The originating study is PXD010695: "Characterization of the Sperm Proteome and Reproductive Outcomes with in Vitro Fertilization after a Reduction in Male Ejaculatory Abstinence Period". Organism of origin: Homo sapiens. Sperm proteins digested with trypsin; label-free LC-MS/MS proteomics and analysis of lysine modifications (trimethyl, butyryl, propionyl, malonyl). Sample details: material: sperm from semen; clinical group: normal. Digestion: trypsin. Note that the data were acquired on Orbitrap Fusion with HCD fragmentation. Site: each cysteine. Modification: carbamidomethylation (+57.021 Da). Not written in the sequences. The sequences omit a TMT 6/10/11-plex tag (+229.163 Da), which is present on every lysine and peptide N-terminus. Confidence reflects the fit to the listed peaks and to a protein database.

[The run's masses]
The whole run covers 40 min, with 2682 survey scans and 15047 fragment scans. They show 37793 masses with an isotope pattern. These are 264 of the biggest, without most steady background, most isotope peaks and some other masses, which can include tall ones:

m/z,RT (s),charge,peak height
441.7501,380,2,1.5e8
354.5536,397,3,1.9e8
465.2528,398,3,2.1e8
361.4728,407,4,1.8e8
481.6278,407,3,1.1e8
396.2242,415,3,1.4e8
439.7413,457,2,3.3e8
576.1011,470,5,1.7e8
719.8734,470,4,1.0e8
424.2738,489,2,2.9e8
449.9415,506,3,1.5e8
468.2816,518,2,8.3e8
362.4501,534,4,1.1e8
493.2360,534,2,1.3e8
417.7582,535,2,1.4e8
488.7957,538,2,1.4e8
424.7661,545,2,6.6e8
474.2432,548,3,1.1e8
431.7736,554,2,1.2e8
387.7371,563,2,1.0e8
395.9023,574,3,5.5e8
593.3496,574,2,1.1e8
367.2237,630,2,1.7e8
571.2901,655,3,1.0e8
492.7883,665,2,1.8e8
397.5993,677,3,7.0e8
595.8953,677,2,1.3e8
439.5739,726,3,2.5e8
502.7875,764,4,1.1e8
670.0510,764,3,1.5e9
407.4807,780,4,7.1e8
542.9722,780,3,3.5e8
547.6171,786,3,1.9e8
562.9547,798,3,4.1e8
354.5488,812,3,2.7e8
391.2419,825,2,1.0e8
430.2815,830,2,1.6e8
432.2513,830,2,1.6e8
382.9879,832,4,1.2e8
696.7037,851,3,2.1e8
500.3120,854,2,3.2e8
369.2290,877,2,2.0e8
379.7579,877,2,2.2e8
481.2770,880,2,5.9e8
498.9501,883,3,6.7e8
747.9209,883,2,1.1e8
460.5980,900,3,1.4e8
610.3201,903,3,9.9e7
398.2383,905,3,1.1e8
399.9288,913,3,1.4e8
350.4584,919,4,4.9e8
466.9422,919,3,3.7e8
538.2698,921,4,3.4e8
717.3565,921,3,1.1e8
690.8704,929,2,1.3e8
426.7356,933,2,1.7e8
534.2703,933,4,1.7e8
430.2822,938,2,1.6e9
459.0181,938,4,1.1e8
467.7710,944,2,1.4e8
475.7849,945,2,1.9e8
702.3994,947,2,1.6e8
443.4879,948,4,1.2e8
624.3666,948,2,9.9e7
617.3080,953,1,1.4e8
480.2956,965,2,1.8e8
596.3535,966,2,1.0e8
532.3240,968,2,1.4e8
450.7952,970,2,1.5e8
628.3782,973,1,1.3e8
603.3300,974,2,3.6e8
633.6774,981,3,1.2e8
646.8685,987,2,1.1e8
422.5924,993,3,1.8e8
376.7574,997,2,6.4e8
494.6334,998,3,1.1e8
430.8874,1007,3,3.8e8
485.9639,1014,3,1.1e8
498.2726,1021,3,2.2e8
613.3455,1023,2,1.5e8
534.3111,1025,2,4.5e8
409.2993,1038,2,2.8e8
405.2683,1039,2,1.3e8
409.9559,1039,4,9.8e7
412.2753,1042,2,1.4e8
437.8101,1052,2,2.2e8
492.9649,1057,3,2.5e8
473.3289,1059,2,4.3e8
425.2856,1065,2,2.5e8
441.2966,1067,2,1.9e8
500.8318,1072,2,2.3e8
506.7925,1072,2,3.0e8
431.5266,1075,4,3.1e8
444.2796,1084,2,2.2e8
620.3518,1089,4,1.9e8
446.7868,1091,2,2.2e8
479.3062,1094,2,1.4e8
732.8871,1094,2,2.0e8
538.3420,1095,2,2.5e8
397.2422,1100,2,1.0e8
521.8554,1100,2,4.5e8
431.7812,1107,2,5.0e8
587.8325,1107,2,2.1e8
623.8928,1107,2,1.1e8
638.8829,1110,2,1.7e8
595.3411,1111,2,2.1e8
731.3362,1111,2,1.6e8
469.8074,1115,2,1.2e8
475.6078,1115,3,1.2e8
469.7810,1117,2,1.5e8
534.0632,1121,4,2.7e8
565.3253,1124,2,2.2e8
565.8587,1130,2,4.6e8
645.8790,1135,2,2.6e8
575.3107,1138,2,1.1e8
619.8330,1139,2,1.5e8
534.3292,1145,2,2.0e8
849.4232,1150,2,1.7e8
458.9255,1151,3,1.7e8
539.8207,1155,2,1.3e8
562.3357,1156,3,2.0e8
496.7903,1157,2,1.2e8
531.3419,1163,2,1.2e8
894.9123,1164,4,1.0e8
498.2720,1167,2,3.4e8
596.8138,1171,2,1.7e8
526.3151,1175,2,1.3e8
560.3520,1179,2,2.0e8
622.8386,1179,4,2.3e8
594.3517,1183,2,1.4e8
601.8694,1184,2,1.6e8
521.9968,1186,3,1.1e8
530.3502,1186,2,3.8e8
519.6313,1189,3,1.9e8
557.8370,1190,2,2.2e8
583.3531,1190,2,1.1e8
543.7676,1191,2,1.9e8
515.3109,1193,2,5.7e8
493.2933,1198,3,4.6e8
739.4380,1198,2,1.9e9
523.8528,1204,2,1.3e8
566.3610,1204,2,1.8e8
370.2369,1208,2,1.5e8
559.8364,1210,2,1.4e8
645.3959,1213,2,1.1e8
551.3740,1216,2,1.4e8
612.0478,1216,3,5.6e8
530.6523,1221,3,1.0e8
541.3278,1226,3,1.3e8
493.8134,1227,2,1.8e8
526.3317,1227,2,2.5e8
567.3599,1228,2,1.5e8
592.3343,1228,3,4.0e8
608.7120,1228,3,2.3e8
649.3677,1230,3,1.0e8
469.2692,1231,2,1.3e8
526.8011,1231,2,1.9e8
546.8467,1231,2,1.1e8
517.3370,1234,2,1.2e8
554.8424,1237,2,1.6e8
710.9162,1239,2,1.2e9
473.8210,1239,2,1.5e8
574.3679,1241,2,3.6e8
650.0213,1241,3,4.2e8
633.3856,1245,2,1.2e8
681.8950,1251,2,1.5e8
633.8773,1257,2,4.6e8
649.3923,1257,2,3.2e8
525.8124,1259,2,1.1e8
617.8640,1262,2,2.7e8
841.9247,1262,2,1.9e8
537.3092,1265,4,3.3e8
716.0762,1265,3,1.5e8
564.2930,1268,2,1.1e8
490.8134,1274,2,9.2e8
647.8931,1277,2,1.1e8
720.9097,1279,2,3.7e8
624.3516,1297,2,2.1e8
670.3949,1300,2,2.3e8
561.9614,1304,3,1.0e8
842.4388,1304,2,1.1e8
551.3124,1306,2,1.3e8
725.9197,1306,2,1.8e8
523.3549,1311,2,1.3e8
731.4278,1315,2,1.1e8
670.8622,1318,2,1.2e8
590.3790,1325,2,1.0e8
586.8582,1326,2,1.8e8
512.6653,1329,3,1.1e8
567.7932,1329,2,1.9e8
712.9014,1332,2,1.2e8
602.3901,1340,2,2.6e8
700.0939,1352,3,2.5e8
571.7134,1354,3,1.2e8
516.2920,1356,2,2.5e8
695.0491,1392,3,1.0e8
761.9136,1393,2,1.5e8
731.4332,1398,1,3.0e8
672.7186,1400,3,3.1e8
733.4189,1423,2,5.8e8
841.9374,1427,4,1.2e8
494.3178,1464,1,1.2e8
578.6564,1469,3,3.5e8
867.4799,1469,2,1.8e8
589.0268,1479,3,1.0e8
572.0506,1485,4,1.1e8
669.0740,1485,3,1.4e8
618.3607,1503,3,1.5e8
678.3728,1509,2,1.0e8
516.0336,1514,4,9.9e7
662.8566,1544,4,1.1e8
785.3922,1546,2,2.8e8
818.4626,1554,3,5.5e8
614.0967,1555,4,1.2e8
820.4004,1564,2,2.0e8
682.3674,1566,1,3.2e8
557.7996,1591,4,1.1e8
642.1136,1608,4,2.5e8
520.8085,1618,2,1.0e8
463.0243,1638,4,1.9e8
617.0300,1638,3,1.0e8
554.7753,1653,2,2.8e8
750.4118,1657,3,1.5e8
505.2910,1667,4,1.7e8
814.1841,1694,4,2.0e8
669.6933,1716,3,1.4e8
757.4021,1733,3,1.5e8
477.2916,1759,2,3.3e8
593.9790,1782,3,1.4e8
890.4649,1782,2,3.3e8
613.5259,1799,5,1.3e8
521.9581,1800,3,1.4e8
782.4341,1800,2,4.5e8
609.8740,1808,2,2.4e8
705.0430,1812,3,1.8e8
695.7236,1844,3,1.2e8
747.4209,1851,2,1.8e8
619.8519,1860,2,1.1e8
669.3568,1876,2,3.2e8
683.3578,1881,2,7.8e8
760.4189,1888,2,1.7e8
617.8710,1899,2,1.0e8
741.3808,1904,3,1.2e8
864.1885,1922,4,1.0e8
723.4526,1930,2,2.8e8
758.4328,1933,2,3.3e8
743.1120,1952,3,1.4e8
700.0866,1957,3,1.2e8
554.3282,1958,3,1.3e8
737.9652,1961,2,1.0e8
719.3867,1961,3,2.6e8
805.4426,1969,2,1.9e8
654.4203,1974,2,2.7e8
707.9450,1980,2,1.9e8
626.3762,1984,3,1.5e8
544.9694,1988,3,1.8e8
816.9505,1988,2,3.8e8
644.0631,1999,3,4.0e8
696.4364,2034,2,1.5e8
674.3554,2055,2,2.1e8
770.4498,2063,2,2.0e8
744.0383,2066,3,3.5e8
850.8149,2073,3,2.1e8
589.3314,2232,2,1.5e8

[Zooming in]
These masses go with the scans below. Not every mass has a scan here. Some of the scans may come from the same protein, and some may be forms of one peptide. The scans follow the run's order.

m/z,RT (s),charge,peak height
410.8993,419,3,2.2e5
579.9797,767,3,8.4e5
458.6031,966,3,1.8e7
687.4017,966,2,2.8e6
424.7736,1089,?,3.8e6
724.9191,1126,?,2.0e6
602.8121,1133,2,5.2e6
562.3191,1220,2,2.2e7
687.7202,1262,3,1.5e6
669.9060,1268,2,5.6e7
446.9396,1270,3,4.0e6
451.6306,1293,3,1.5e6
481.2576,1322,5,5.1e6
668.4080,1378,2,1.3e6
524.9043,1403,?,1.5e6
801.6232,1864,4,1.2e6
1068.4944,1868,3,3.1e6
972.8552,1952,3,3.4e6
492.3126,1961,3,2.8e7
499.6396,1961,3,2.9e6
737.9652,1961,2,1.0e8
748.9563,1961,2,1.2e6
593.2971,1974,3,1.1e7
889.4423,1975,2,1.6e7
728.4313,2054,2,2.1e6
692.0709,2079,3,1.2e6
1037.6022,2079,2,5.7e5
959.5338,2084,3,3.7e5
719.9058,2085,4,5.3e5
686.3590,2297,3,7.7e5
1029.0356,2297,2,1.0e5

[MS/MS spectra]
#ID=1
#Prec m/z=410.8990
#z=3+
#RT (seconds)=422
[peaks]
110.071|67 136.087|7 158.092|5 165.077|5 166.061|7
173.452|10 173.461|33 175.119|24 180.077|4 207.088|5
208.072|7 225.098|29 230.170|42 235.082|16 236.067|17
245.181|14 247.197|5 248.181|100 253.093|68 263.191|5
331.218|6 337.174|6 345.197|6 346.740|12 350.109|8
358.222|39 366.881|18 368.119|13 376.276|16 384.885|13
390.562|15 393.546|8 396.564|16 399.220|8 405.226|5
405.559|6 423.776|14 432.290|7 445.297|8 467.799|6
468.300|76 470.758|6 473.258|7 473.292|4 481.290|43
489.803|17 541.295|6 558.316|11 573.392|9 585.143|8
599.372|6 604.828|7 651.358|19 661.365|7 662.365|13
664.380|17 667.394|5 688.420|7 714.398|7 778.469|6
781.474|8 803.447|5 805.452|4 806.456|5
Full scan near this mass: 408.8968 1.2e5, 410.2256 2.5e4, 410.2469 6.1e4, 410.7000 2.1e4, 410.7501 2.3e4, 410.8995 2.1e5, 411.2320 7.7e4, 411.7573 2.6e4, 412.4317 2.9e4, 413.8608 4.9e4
Labelled peaks: none
Top candidate: unknown

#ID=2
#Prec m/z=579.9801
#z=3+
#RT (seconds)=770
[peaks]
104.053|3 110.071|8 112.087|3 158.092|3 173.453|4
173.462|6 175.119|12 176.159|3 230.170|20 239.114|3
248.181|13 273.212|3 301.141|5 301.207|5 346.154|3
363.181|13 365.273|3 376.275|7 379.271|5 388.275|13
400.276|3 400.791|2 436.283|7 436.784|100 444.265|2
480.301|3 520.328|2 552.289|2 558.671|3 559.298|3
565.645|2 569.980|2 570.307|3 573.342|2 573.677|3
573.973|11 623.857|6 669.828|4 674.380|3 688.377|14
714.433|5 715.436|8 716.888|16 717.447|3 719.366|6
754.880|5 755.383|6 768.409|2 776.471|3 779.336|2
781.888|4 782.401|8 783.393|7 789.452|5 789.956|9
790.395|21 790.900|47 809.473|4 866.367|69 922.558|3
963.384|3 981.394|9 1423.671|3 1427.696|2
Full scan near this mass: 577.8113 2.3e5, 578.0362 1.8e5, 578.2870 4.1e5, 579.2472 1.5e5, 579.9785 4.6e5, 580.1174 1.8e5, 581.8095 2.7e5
Labelled peaks:
175.119: y(1)
363.181: y(3)
779.336: y(7)
866.367: y(8)
981.394: y(9)
669.828: y(10) 2+
719.366: y(11) 2+
301.207: b(1)
400.276: b(2)
379.271: b(3) 2+
436.784: b(4) 2+
480.301: b(5) 2+
623.857: b(8) 2+
688.377: b(9) 2+
716.888: b(10) 2+
782.401: b(11) 2+
158.092: y(1)-NH3
346.154: y(3)-NH3
963.384: y(9)-H2O
273.212: a(1)
573.973: precursor-H2O 3+
104.053: immonium M
112.087: immonium R-NH3
230.170: cleaved tag
Top candidate: AVKN(+0.98)SAESEGMR
Posterior probability: 0.99

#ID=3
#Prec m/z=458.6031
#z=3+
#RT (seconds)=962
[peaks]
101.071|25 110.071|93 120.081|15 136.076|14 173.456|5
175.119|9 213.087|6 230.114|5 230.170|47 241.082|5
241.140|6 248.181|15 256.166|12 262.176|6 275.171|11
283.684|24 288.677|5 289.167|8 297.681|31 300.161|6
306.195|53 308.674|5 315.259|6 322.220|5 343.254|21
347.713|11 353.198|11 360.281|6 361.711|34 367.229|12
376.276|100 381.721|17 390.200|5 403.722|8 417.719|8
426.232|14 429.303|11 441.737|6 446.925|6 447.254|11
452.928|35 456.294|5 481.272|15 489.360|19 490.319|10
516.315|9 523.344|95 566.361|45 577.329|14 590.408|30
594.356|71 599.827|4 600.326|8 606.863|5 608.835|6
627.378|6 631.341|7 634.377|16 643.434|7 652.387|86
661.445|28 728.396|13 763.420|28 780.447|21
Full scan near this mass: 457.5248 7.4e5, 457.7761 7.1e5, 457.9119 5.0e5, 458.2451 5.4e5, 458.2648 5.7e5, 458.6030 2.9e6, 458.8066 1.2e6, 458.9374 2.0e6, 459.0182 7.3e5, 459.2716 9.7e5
Labelled peaks:
376.276: y(1)
523.344: y(2)
262.176: y(2) 2+
652.387: y(3)
780.447: y(4)
343.254: b(1)
594.356: b(3)
297.681: b(3) 2+
361.711: b(4) 2+
426.232: b(5) 2+
634.377: y(3)-H2O
763.420: y(4)-NH3
381.721: y(4)-H2O 2+
577.329: b(3)-NH3
288.677: b(3)-H2O 2+
289.167: b(3)-NH3 2+
353.198: b(4)-NH3 2+
417.719: b(5)-NH3 2+
315.259: a(1)
429.303: a(2)
566.361: a(3)
452.928: precursor-NH3 3+
101.071: immonium Q
110.071: immonium H
120.081: immonium F
230.170: cleaved tag
Top candidate: LNHQEFK
Posterior probability: 0.98

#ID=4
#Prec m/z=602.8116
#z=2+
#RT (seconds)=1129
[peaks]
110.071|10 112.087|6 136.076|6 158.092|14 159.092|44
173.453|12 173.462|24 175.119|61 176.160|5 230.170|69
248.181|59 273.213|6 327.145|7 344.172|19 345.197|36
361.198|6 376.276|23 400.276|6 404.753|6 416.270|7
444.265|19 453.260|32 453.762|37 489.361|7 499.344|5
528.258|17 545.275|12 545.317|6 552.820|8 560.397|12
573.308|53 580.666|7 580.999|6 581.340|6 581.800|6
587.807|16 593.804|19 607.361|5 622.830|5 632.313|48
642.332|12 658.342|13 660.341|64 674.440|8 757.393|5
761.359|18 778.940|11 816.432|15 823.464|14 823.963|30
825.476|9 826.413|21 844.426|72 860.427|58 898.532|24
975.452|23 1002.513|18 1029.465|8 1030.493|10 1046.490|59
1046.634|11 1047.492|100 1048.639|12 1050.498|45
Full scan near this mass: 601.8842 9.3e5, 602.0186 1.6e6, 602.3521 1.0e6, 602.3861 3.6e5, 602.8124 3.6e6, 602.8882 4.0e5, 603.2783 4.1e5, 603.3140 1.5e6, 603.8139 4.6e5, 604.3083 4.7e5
Labelled peaks:
175.119: y(1)
361.198: y(2)
632.313: y(5)
761.359: y(6)
860.427: y(7)
345.197: b(1)
444.265: b(2)
573.308: b(3)
660.341: b(4)
757.393: b(5)
844.426: b(6)
158.092: y(1)-NH3
344.172: y(2)-NH3
528.258: y(4)-NH3
642.332: b(4)-H2O
826.413: b(6)-H2O
416.270: a(2)
545.317: a(3)
816.432: a(6)
593.804: precursor-H2O 2+
112.087: immonium R-NH3
159.092: immonium W
230.170: cleaved tag
Top candidate: DVESPSWR
Posterior probability: 0.99

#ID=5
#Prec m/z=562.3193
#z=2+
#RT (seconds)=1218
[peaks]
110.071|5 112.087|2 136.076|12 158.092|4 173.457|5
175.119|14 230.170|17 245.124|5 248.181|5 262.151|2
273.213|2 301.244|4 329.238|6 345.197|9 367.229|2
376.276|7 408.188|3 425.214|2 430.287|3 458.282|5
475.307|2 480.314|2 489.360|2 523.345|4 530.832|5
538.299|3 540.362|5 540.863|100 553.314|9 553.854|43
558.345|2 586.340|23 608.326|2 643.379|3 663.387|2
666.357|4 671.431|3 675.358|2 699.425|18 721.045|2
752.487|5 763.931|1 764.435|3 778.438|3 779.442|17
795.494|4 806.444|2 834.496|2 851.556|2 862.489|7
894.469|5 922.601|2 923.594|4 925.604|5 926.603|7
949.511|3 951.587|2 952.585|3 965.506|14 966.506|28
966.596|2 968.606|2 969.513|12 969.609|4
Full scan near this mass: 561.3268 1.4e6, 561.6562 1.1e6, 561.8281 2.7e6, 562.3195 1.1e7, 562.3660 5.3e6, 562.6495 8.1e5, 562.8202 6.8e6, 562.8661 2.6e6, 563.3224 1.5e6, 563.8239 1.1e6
Labelled peaks:
175.119: y(1)
262.151: y(2)
425.214: y(3)
538.299: y(4)
666.357: y(5)
779.442: y(6)
345.197: b(1)
458.282: b(2)
586.340: b(3)
699.425: b(4)
862.489: b(5)
949.511: b(6)
158.092: y(1)-NH3
245.124: y(2)-NH3
408.188: y(3)-NH3
430.287: a(2)
558.345: a(3)
671.431: a(4)
834.496: a(5)
553.314: precursor-H2O 2+
112.087: immonium R-NH3
136.076: immonium Y
230.170: cleaved tag
Top candidate: DLQIYSR
Posterior probability: 0.99

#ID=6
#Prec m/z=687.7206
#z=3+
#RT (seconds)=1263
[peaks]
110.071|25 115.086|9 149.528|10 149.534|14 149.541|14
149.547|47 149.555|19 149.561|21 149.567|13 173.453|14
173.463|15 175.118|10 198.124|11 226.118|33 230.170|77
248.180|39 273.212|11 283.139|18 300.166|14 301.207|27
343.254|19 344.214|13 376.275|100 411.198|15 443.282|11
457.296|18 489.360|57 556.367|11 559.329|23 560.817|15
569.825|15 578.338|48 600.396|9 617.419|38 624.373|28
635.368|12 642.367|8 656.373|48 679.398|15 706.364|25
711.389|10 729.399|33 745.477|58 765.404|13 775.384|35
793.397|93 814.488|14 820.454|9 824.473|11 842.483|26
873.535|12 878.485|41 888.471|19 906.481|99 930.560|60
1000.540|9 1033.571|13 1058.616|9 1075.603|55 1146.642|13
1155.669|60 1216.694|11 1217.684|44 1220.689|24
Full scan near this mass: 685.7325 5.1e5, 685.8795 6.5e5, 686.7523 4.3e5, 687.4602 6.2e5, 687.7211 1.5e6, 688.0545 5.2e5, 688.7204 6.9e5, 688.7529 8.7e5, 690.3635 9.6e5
Labelled peaks:
376.275: y(1)
489.360: y(2)
617.419: y(3)
745.477: y(5)
873.535: y(6)
930.560: y(7)
1058.616: y(8)
1155.669: y(9)
578.338: y(9) 2+
343.254: b(1)
559.329: b(3)
706.364: b(4)
793.397: b(5)
906.481: b(6)
600.396: y(3)-NH3
569.825: y(9)-NH3 2+
642.367: b(4)-CH4SO
729.399: b(5)-CH4SO
775.384: b(5)-H2O
842.483: b(6)-CH4SO
888.471: b(6)-H2O
765.404: a(5)
878.485: a(6)
198.124: int PQ-CO
226.118: int PQ
283.139: int PQG
411.198: int PQGQ
230.170: cleaved tag
Top candidate: ISEM(+15.99)SIPQGQGAQIK
Posterior probability: 0.99

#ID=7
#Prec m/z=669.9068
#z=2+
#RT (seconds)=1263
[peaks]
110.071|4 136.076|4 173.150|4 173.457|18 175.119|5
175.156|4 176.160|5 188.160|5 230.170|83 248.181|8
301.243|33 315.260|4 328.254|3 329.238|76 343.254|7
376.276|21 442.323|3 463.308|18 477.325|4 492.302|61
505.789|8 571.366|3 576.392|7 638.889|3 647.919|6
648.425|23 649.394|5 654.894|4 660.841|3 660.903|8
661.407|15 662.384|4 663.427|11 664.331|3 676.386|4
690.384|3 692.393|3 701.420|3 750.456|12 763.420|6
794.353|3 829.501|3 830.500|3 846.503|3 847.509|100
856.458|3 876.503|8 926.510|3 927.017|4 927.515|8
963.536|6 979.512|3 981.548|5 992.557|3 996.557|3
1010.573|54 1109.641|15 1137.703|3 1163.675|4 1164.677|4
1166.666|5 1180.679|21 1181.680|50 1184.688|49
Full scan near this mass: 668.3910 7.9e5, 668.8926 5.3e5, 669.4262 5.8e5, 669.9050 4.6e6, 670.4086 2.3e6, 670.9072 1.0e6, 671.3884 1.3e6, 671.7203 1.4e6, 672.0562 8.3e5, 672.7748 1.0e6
Labelled peaks:
376.276: y(1)
463.308: y(2)
576.392: y(3)
663.427: y(4)
750.456: y(5)
847.509: y(6)
1010.573: y(7)
505.789: y(7) 2+
329.238: b(1)
492.302: b(2)
676.386: b(4)
763.420: b(5)
876.503: b(6)
963.536: b(7)
829.501: y(6)-H2O
992.557: y(7)-H2O
301.243: a(1)
660.903: precursor-H2O 2+
136.076: immonium Y
230.170: cleaved tag
830.500: y(6)-H2O isotope
Top candidate: VYPSSLSK
Posterior probability: 0.99

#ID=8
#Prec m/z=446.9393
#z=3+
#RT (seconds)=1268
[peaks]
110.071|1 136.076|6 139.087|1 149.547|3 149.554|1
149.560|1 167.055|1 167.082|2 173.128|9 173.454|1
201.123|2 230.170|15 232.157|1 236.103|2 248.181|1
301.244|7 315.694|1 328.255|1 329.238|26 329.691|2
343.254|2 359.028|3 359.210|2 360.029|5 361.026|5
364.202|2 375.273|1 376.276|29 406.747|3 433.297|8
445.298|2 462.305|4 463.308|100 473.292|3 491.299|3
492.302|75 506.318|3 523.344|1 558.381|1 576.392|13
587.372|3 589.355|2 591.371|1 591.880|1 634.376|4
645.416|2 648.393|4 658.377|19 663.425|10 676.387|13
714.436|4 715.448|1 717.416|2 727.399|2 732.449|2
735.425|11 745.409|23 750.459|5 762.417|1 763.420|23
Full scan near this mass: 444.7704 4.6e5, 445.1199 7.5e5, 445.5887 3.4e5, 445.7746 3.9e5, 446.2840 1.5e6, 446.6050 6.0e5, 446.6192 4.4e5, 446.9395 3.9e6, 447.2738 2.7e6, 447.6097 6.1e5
Same neutral mass as scan 7, in a different charge state and at about the same time. Recurring here: scan 7's b(2), b(4), b(5), y(1), y(2), y(3), y(4) and y(5).
Labelled peaks:
376.276: y(1)
463.308: y(2)
232.157: y(2) 2+
576.392: y(3)
663.425: y(4)
750.459: y(5)
329.238: b(1)
492.302: b(2)
589.355: b(3)
676.387: b(4)
763.420: b(5)
445.298: y(2)-H2O
558.381: y(3)-H2O
645.416: y(4)-H2O
732.449: y(5)-H2O
658.377: b(4)-H2O
745.409: b(5)-H2O
301.244: a(1)
648.393: a(4)
735.425: a(5)
173.128: int SL-CO
201.123: int SL
136.076: immonium Y
230.170: cleaved tag
Top candidate: VYPSSLSK
Posterior probability: 0.99

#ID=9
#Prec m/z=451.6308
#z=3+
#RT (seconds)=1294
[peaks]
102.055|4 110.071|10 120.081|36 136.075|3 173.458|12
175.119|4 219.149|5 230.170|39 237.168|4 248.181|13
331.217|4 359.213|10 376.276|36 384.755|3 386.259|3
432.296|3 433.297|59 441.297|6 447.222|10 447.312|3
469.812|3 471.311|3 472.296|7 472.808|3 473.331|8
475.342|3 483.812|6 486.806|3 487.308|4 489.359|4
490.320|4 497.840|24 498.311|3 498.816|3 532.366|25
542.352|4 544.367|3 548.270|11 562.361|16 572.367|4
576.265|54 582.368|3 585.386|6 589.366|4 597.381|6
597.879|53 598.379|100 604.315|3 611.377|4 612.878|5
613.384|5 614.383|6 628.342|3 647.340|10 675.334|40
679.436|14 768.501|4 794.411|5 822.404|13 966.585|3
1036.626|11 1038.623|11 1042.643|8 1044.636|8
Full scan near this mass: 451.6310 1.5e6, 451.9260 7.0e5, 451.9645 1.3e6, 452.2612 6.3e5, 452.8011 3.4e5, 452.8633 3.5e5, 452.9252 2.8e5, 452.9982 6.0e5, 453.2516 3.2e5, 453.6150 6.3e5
Labelled peaks: none
Top candidate: unassigned

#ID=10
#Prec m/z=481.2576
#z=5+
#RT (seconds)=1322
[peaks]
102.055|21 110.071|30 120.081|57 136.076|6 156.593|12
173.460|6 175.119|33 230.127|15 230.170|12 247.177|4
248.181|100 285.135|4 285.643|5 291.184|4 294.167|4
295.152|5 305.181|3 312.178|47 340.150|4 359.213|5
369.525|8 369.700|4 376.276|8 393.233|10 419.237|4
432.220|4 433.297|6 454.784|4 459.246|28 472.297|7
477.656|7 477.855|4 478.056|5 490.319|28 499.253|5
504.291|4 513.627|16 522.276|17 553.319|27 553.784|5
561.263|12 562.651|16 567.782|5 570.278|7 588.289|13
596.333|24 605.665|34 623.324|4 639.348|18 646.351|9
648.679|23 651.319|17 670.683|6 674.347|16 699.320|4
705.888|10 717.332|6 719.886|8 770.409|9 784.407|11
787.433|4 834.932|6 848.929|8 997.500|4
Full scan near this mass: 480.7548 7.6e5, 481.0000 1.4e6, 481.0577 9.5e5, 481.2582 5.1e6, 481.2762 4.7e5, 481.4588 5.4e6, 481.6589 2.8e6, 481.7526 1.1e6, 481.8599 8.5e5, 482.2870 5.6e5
Labelled peaks: none
Top candidate: unidentified
Some peaks fit a peptide that may have been co-isolated: ELHEVCHLLEQER, 4+, precursor 481.00. Ions: y(1) 175.119, y(3) 432.220, b(2) 472.297, y(4) 561.263, y(5) 674.347, y(6) 787.433, b(6) 997.500

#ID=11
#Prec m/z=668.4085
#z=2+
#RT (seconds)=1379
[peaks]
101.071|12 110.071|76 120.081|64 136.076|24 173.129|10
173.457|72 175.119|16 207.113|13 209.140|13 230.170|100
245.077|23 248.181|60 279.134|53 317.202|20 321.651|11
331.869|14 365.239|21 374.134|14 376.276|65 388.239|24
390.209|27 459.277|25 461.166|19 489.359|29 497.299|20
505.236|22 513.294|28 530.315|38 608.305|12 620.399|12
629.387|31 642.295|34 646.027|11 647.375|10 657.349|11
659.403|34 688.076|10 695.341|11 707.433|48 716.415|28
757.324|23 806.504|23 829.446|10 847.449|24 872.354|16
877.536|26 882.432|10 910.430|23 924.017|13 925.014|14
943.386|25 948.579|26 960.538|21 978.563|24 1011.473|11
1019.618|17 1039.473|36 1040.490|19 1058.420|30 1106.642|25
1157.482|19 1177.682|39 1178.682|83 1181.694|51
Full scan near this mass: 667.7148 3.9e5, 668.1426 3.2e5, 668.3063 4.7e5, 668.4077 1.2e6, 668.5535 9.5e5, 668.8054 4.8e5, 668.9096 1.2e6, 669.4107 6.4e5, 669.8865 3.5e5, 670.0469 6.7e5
Labelled peaks:
376.276: y(1)
489.359: y(2)
620.399: y(3)
707.433: y(4)
806.504: y(5)
877.536: y(6)
948.579: y(7)
1019.618: y(8)
317.202: b(1)
388.239: b(2)
459.277: b(3)
530.315: b(4)
629.387: b(5)
716.415: b(6)
847.449: b(7)
960.538: b(8)
829.446: b(7)-H2O
659.403: precursor-H2O 2+
230.170: cleaved tag
Top candidate: SAAAVSMLK
Posterior probability: 0.99

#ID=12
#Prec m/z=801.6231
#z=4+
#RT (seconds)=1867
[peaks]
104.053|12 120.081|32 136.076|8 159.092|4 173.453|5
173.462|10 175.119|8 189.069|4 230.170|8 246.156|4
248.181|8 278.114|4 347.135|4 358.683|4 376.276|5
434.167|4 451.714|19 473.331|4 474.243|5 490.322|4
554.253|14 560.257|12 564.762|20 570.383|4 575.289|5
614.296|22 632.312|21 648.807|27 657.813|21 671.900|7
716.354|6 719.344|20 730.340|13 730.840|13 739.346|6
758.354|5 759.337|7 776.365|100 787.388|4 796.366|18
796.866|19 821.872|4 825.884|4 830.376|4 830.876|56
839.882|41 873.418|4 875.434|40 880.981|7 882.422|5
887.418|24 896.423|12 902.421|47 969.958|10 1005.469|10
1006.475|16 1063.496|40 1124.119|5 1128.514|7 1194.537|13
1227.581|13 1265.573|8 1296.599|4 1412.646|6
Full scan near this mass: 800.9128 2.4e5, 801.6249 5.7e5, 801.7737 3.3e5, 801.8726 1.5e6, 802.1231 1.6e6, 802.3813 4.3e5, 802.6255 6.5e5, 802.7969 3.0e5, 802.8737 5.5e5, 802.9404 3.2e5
Labelled peaks:
175.119: y(1)
246.156: y(2)
474.243: y(4)
575.289: y(5)
632.312: y(6)
719.344: y(7)
776.365: y(8)
875.434: y(9)
1006.475: y(10)
1063.496: y(11)
1194.537: y(12)
1265.573: y(13)
1412.646: y(14)
716.354: b(4)
358.683: b(4) 2+
787.388: b(5)
902.421: b(6)
451.714: b(6) 2+
1128.514: b(8)
564.762: b(8) 2+
1227.581: b(9)
614.296: b(9) 2+
657.813: b(10) 2+
739.346: b(11) 2+
796.366: b(12) 2+
839.882: b(13) 2+
896.423: b(14) 2+
969.958: b(15) 2+
1005.469: b(16) 2+
758.354: y(8)-H2O
759.337: y(8)-NH3
1296.599: b(10)-H2O
648.807: b(10)-H2O 2+
730.340: b(11)-H2O 2+
830.876: b(13)-H2O 2+
887.418: b(14)-H2O 2+
189.069: int MG
278.114: int YN
104.053: immonium M
120.081: immonium F
136.076: immonium Y
230.170: cleaved tag
730.840: b(11)-H2O 2+ isotope
796.866: b(12) 2+ isotope
Top candidate: FSHDADPEVSYNSIFAMGMVGSGTNNAR
Posterior probability: 0.99

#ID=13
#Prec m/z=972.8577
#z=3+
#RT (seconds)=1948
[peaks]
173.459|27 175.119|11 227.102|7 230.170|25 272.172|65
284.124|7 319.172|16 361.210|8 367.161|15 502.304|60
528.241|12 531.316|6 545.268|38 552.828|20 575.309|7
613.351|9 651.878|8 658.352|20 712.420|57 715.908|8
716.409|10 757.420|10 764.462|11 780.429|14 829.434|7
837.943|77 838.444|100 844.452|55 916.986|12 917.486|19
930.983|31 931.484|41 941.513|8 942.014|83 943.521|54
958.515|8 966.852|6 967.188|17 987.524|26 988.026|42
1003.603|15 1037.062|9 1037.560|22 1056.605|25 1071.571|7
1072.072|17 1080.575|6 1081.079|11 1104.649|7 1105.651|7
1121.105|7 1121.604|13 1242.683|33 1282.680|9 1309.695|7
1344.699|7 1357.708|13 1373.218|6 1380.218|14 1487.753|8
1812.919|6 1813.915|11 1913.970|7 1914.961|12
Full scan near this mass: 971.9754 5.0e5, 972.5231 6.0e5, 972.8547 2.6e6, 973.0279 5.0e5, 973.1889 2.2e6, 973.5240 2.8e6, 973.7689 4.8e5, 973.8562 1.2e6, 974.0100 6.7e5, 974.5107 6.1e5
Labelled peaks:
175.119: y(1)
319.172: y(3)
545.268: y(5)
658.352: y(6)
757.420: y(7)
844.452: y(8)
943.521: y(9)
1056.605: y(10)
1242.683: y(11)
1357.708: y(12)
1812.919: y(16)
1913.970: y(17)
361.210: b(1)
531.316: b(3)
1003.603: b(5)
502.304: b(5) 2+
1104.649: b(6)
552.828: b(6) 2+
651.878: b(8) 2+
715.908: b(9) 2+
780.429: b(10) 2+
837.943: b(11) 2+
930.983: b(12) 2+
987.524: b(13) 2+
1037.062: b(14) 2+
1080.575: b(15) 2+
528.241: y(5)-NH3
829.434: b(11)-NH3 2+
1071.571: b(15)-H2O 2+
1121.105: b(16)-H2O 2+
1121.604: b(16)-NH3 2+
966.852: precursor-H2O 3+
967.188: precursor-NH3 3+
227.102: int PE
284.124: int PEG
230.170: cleaved tag
716.409: b(9) 2+ isotope
838.444: b(11) 2+ isotope
931.484: b(12) 2+ isotope
988.026: b(13) 2+ isotope
1037.560: b(14) 2+ isotope
1072.072: b(15)-H2O 2+ isotope
1081.079: b(15) 2+ isotope
1105.651: b(6) isotope
1813.915: y(16) isotope
1914.961: y(17) isotope
Top candidate: MGLKDTPTQEDWLVSVLPEGSR
Posterior probability: 0.99

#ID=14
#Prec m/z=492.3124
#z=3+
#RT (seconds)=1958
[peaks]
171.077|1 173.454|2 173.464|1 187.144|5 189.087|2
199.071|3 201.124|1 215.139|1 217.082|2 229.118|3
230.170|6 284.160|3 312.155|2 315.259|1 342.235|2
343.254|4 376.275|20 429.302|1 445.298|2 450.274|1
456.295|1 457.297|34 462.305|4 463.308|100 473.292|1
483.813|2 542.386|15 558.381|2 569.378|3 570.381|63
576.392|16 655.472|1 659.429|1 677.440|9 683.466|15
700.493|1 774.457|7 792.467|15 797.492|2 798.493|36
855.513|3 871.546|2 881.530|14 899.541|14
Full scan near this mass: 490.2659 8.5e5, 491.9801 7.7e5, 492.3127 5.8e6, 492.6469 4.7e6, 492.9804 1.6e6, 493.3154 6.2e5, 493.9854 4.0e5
Labelled peaks:
376.275: y(1)
463.308: y(2)
576.392: y(3)
677.440: y(4)
792.467: y(5)
343.254: b(1)
457.297: b(2)
570.381: b(3)
683.466: b(4)
798.493: b(5)
899.541: b(6)
445.298: y(2)-H2O
558.381: y(3)-H2O
659.429: y(4)-H2O
774.457: y(5)-H2O
881.530: b(6)-H2O
315.259: a(1)
429.302: a(2)
542.386: a(3)
655.472: a(4)
871.546: a(6)
187.144: int TL-CO
189.087: int DT-CO
199.071: int DT-H2O
201.124: int LS
215.139: int TL
217.082: int DT
229.118: int LD
230.170: cleaved tag
Top candidate: LNILDTLSK
Posterior probability: 0.99

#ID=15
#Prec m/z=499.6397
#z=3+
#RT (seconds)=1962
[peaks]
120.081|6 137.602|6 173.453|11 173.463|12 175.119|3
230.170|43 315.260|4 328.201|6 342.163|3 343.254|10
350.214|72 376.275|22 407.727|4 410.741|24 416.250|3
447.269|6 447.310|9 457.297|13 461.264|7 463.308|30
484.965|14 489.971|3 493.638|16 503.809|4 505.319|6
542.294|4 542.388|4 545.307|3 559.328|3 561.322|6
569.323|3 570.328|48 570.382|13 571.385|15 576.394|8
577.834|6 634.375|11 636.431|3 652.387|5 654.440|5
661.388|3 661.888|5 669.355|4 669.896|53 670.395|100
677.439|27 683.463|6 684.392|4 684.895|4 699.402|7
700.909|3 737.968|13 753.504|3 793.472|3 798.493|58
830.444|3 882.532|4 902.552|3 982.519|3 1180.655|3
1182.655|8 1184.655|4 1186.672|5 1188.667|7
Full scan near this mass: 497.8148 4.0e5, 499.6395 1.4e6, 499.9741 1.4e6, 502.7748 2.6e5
Relative to scan 14, this peptide measures about 21.98 Da heavier. The peaks in common include that scan's b(1), b(2), b(3), b(4), y(1), y(2), y(3) and y(4).
Labelled peaks:
376.275: y(1)
463.308: y(2)
576.394: y(3)
677.439: y(4)
407.727: y(5) 2+
577.834: y(8) 2+
343.254: b(1)
457.297: b(2)
570.382: b(3)
683.463: b(4)
569.323: y(8)-NH3 2+
315.260: a(1)
542.388: a(3)
493.638: precursor-H2O 3+
230.170: cleaved tag
Top candidate: LNILDTLSK plus a sodium ion in place of a proton (+21.982 Da), site not determined
Posterior probability: 0.90

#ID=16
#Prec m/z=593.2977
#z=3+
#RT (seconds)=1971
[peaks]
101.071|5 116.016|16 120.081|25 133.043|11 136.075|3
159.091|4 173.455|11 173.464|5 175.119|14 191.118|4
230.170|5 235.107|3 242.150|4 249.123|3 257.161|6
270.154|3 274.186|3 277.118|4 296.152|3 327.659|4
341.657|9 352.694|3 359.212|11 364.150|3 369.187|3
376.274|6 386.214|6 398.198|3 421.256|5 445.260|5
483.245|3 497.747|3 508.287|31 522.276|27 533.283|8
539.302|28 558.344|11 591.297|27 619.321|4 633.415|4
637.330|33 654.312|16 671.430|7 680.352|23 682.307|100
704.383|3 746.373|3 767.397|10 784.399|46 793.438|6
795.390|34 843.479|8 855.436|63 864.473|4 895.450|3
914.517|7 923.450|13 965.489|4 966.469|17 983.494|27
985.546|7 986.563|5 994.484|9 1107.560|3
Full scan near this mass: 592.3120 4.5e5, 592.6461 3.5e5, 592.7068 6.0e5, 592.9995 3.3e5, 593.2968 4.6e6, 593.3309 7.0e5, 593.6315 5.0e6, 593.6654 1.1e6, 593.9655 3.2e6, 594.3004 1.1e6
Labelled peaks:
175.119: y(1)
274.186: y(2)
421.256: y(3)
508.287: y(4)
637.330: y(5)
784.399: y(6)
855.436: y(7)
983.494: y(8)
359.212: b(1)
522.276: b(2)
682.307: b(3)
795.390: b(4)
923.450: b(5)
994.484: b(6)
257.161: y(2)-NH3
619.321: y(5)-H2O
965.489: y(8)-H2O
966.469: y(8)-NH3
483.245: y(8)-H2O 2+
654.312: a(3)
767.397: a(4)
895.450: a(5)
235.107: int SF
242.150: int IQ
249.123: int FE-CO
277.118: int FE
364.150: int FES
101.071: immonium Q
120.081: immonium F
133.043: immonium C(cam)
136.075: immonium Y
230.170: cleaved tag
Top candidate: EYCIQAFESFVR
Posterior probability: 0.99

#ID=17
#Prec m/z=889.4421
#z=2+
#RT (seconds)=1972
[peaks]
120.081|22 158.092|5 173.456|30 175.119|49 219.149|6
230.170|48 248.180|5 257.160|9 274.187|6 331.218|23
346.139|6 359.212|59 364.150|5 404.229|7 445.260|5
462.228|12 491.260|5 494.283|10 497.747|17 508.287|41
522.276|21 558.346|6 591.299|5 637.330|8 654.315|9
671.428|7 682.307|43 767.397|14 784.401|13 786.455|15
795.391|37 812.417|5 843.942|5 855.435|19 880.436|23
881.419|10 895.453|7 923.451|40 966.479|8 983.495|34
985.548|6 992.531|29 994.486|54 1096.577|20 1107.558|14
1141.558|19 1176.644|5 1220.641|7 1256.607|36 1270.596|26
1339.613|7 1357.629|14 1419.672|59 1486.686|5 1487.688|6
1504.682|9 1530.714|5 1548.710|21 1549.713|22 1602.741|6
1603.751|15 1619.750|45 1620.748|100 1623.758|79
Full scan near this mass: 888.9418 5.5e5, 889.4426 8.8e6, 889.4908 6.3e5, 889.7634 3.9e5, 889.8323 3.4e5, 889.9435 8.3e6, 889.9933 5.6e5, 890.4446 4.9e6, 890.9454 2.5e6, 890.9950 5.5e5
Same neutral mass as scan 16, at another charge and at about the same time. The peaks in common include scan 16's b(6), y(1), y(2), y(4), y(5), y(6), y(7) and y(8).
Labelled peaks:
175.119: y(1)
274.187: y(2)
508.287: y(4)
637.330: y(5)
784.401: y(6)
855.435: y(7)
983.495: y(8)
1096.577: y(9)
1256.607: y(10)
1419.672: y(11)
359.212: b(1)
522.276: b(2)
682.307: b(3)
795.391: b(4)
923.451: b(5)
994.486: b(6)
1141.558: b(7)
1270.596: b(8)
1357.629: b(9)
158.092: y(1)-NH3
257.160: y(2)-NH3
404.229: y(3)-NH3
491.260: y(4)-NH3
1339.613: b(9)-H2O
1486.686: b(10)-H2O
331.218: a(1)
494.283: a(2)
654.315: a(3)
767.397: a(4)
895.453: a(5)
880.436: precursor-H2O 2+
346.139: int FES-H2O
364.150: int FES
120.081: immonium F
230.170: cleaved tag
1487.688: b(10)-H2O isotope
Top candidate: EYCIQAFESFVR
Posterior probability: 0.99

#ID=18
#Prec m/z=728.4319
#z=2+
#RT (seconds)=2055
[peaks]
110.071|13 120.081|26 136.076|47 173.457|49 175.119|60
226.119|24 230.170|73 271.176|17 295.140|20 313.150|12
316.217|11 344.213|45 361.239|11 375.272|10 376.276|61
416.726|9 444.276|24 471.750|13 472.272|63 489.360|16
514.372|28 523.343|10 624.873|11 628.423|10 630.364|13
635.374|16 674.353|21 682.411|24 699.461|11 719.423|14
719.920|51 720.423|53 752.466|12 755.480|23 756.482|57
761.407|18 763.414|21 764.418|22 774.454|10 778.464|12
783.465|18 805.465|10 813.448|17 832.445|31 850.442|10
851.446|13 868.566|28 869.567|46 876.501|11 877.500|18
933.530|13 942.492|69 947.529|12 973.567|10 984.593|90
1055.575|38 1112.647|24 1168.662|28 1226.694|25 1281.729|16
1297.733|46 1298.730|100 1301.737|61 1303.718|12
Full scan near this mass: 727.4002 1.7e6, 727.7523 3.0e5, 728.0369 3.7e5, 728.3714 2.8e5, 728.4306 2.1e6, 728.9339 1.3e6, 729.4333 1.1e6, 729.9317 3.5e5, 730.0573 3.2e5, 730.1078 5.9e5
Labelled peaks:
175.119: y(1)
514.372: y(4)
774.454: y(6)
444.276: y(7) 2+
984.593: y(8)
1112.647: y(9)
344.213: b(1)
472.272: b(2)
682.411: b(4)
813.448: b(5)
942.492: b(6)
1055.575: b(7)
1168.662: b(8)
271.176: y(2)-NH3
316.217: a(1)
719.423: precursor-H2O 2+
719.920: precursor-NH3 2+
230.170: cleaved tag
720.423: precursor-NH3 2+ isotope
Top candidate: NQPLMELLLR
Posterior probability: 0.99

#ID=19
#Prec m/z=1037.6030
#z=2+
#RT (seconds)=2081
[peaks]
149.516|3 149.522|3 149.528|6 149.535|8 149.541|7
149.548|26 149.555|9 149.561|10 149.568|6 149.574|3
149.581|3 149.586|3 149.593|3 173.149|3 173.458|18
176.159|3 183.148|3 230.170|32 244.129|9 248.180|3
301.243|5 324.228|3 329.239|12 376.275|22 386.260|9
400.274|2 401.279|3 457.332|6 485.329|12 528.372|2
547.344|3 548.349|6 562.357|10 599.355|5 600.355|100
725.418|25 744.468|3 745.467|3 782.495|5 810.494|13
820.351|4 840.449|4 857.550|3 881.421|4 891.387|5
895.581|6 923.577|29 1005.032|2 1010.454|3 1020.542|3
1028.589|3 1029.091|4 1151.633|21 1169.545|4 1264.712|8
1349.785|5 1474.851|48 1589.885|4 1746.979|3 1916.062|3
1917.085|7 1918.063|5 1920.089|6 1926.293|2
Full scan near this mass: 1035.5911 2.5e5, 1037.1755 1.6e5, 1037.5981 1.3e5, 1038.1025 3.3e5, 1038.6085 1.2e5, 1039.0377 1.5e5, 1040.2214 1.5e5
Labelled peaks:
376.275: y(1)
562.357: y(2)
725.418: y(3)
840.449: y(4)
1151.633: y(7)
1264.712: y(8)
1474.851: y(10)
1589.885: y(11)
329.239: b(1)
386.260: b(2)
485.329: b(3)
600.355: b(4)
810.494: b(6)
923.577: b(7)
1349.785: b(11)
1020.542: y(6)-H2O
301.243: a(1)
457.332: a(3)
782.495: a(6)
895.581: a(7)
1028.589: precursor-H2O 2+
1029.091: precursor-NH3 2+
324.228: int PLI
230.170: cleaved tag
Top candidate: VGVDPLIIPTDYWK
Posterior probability: 0.99

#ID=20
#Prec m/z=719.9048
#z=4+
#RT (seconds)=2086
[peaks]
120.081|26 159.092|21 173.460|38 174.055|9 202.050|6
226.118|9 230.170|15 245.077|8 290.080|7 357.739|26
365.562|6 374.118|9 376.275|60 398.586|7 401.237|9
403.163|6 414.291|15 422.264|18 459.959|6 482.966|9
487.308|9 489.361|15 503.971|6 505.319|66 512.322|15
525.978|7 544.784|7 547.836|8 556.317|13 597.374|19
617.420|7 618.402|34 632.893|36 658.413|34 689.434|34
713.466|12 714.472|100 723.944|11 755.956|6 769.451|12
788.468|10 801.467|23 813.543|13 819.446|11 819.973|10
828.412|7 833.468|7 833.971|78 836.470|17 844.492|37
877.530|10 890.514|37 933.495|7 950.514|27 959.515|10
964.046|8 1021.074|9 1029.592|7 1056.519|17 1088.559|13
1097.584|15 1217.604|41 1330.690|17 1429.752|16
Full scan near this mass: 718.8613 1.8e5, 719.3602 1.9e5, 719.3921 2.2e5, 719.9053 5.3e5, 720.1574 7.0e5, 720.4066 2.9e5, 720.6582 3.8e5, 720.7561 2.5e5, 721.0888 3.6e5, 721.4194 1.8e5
Labelled peaks:
376.275: y(1)
505.319: y(2)
618.402: y(3)
836.470: y(4)
950.514: y(5)
1097.584: y(6)
512.322: b(5) 2+
547.836: b(6) 2+
365.562: b(6) 3+
597.374: b(7) 2+
398.586: b(7) 3+
632.893: b(8) 2+
422.264: b(8) 3+
689.434: b(9) 2+
459.959: b(9) 3+
769.451: b(10) 2+
833.971: b(11) 2+
556.317: b(11) 3+
890.514: b(12) 2+
964.046: b(13) 2+
1021.074: b(14) 2+
487.308: y(2)-H2O
819.446: y(4)-NH3
933.495: y(5)-NH3
290.080: int CE
403.163: int LCE
120.081: immonium F
159.092: immonium W
230.170: cleaved tag
Top candidate: AHIKDAVALCELFNW(+31.99)LEK
Posterior probability: 0.90

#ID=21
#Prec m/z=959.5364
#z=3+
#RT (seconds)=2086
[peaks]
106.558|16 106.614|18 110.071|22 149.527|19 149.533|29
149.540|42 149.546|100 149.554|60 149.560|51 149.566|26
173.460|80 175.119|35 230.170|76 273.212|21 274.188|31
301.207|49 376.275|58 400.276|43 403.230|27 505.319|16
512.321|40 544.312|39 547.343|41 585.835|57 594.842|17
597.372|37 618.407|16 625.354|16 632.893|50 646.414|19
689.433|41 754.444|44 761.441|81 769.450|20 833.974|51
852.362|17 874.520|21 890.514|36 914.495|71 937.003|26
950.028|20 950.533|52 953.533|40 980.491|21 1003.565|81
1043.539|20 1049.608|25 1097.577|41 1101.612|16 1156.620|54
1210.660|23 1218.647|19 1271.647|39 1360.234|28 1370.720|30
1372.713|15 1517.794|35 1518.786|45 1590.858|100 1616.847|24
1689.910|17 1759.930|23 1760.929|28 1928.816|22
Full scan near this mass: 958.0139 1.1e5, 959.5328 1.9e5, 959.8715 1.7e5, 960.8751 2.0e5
Same neutral mass as scan 20, at another charge and at about the same time. The peaks in common include scan 20's b(9) 2+, b(10) 2+, b(11) 2+, b(12) 2+, y(1), y(2), y(3) and y(6).
Labelled peaks:
376.275: y(1)
505.319: y(2)
618.407: y(3)
1097.577: y(6)
1210.660: y(7)
301.207: b(1)
512.321: b(5) 2+
597.372: b(7) 2+
632.893: b(8) 2+
689.433: b(9) 2+
769.450: b(10) 2+
833.974: b(11) 2+
890.514: b(12) 2+
273.212: a(1)
953.533: precursor-H2O 3+
110.071: immonium H
230.170: cleaved tag
Top candidate: AHIKDAVALCELFNW(+31.99)LEK
Posterior probability: 0.85

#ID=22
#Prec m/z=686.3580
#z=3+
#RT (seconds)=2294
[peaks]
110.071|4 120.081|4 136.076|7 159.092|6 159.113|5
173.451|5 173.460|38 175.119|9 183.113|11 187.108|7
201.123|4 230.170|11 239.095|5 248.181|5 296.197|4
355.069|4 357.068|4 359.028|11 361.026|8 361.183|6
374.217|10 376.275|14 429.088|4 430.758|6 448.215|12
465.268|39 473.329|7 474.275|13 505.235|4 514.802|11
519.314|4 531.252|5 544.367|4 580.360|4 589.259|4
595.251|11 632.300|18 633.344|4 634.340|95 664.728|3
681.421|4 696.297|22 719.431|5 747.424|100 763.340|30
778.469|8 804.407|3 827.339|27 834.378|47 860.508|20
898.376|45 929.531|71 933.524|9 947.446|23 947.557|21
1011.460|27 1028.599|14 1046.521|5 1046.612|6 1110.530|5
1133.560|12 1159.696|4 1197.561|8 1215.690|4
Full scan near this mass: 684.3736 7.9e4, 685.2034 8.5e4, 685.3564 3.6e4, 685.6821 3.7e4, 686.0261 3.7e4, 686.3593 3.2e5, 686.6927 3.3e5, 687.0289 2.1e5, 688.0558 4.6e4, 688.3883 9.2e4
Labelled peaks:
175.119: y(1)
361.183: y(3)
448.215: y(4)
595.251: y(5)
696.297: y(6)
827.339: y(7)
898.376: y(8)
1011.460: y(9)
1110.530: y(10)
1197.561: y(11)
519.314: b(3)
634.340: b(4)
747.424: b(5)
860.508: b(6)
1046.612: b(8)
1159.696: b(9)
531.252: y(5)-CH4SO
632.300: y(6)-CH4SO
763.340: y(7)-CH4SO
834.378: y(8)-CH4SO
1133.560: y(11)-CH4SO
929.531: b(7)-H2O
1028.599: b(8)-H2O
719.431: a(5)
159.113: int SV-CO
183.113: int IS-H2O
187.108: int SV
201.123: int IS
120.081: immonium F
230.170: cleaved tag
Top candidate: FAADIISVLAMTM(+15.99)SGER
Posterior probability: 0.99

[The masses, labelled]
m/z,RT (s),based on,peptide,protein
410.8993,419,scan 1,not assigned,-
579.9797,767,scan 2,AVKN(+0.98)SAESEGMR,XPNPEP1
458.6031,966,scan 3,LNHQEFK,SPTAN1
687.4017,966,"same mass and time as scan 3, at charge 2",LNHQEFK,SPTAN1
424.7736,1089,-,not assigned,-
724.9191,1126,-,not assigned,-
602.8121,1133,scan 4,DVESPSWR,MYO1C
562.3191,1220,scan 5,DLQIYSR,MYO1C
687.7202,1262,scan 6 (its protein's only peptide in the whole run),ISEM(+15.99)SIPQGQGAQIK,TSBP1 (rests on one peptide)
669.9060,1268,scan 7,VYPSSLSK,CAND1
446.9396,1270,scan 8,VYPSSLSK,CAND1
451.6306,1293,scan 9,not assigned,-
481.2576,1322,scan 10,not assigned,-
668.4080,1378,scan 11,SAAAVSMLK,PSMA4
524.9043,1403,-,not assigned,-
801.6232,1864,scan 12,FSHDADPEVSYNSIFAMGMVGSGTNNAR,PSMD2
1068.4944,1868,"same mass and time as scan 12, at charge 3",FSHDADPEVSYNSIFAMGMVGSGTNNAR,PSMD2
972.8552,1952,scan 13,MGLKDTPTQEDWLVSVLPEGSR,XPNPEP1
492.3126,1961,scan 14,LNILDTLSK,PSMD2
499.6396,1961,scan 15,LNILDTLSK with a sodium ion in place of a proton (+21.982 Da); the site is not settled,PSMD2
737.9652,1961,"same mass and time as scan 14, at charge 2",LNILDTLSK,PSMD2
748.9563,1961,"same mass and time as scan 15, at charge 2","LNILDTLSK, carrying a sodium ion in place of a proton (+21.982 Da) at an undetermined site",PSMD2
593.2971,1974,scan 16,EYCIQAFESFVR,CAND1
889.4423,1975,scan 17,EYCIQAFESFVR,CAND1
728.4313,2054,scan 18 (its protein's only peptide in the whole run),NQPLMELLLR,NFKBIE (rests on one peptide)
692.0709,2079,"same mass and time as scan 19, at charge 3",VGVDPLIIPTDYWK,XPNPEP1
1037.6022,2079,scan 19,VGVDPLIIPTDYWK,XPNPEP1
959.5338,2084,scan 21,AHIKDAVALCELFNW(+31.99)LEK,XPNPEP1
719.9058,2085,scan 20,AHIKDAVALCELFNW(+31.99)LEK,XPNPEP1
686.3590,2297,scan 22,FAADIISVLAMTM(+15.99)SGER,PSMD2
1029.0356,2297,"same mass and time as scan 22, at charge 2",FAADIISVLAMTM(+15.99)SGER,PSMD2

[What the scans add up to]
- Scans 2, 13, 19, 20 and 21: 4 peptides of Xaa-Pro aminopeptidase 1 (XPNPEP1, Q9NQW7). These scans cover residues 95-130, 320-331 and 333-350 of its 623 residues.
- Scans 4 and 5: 2 peptides of Unconventional myosin-Ic (MYO1C, O00159). These scans cover residues 92-98 and 405-412 of its 1063 residues.
- Scans 7, 8, 16 and 17: 2 peptides of Cullin-associated NEDD8-dissociated protein 1 (CAND1, Q86VP6). These scans cover residues 273-284 and 722-729 of its 1230 residues.
- Scans 12, 14, 15 and 22: 3 peptides of 26S proteasome non-ATPase regulatory subunit 2 (PSMD2, Q13200). These scans cover residues 121-137 and 704-740 of its 908 residues.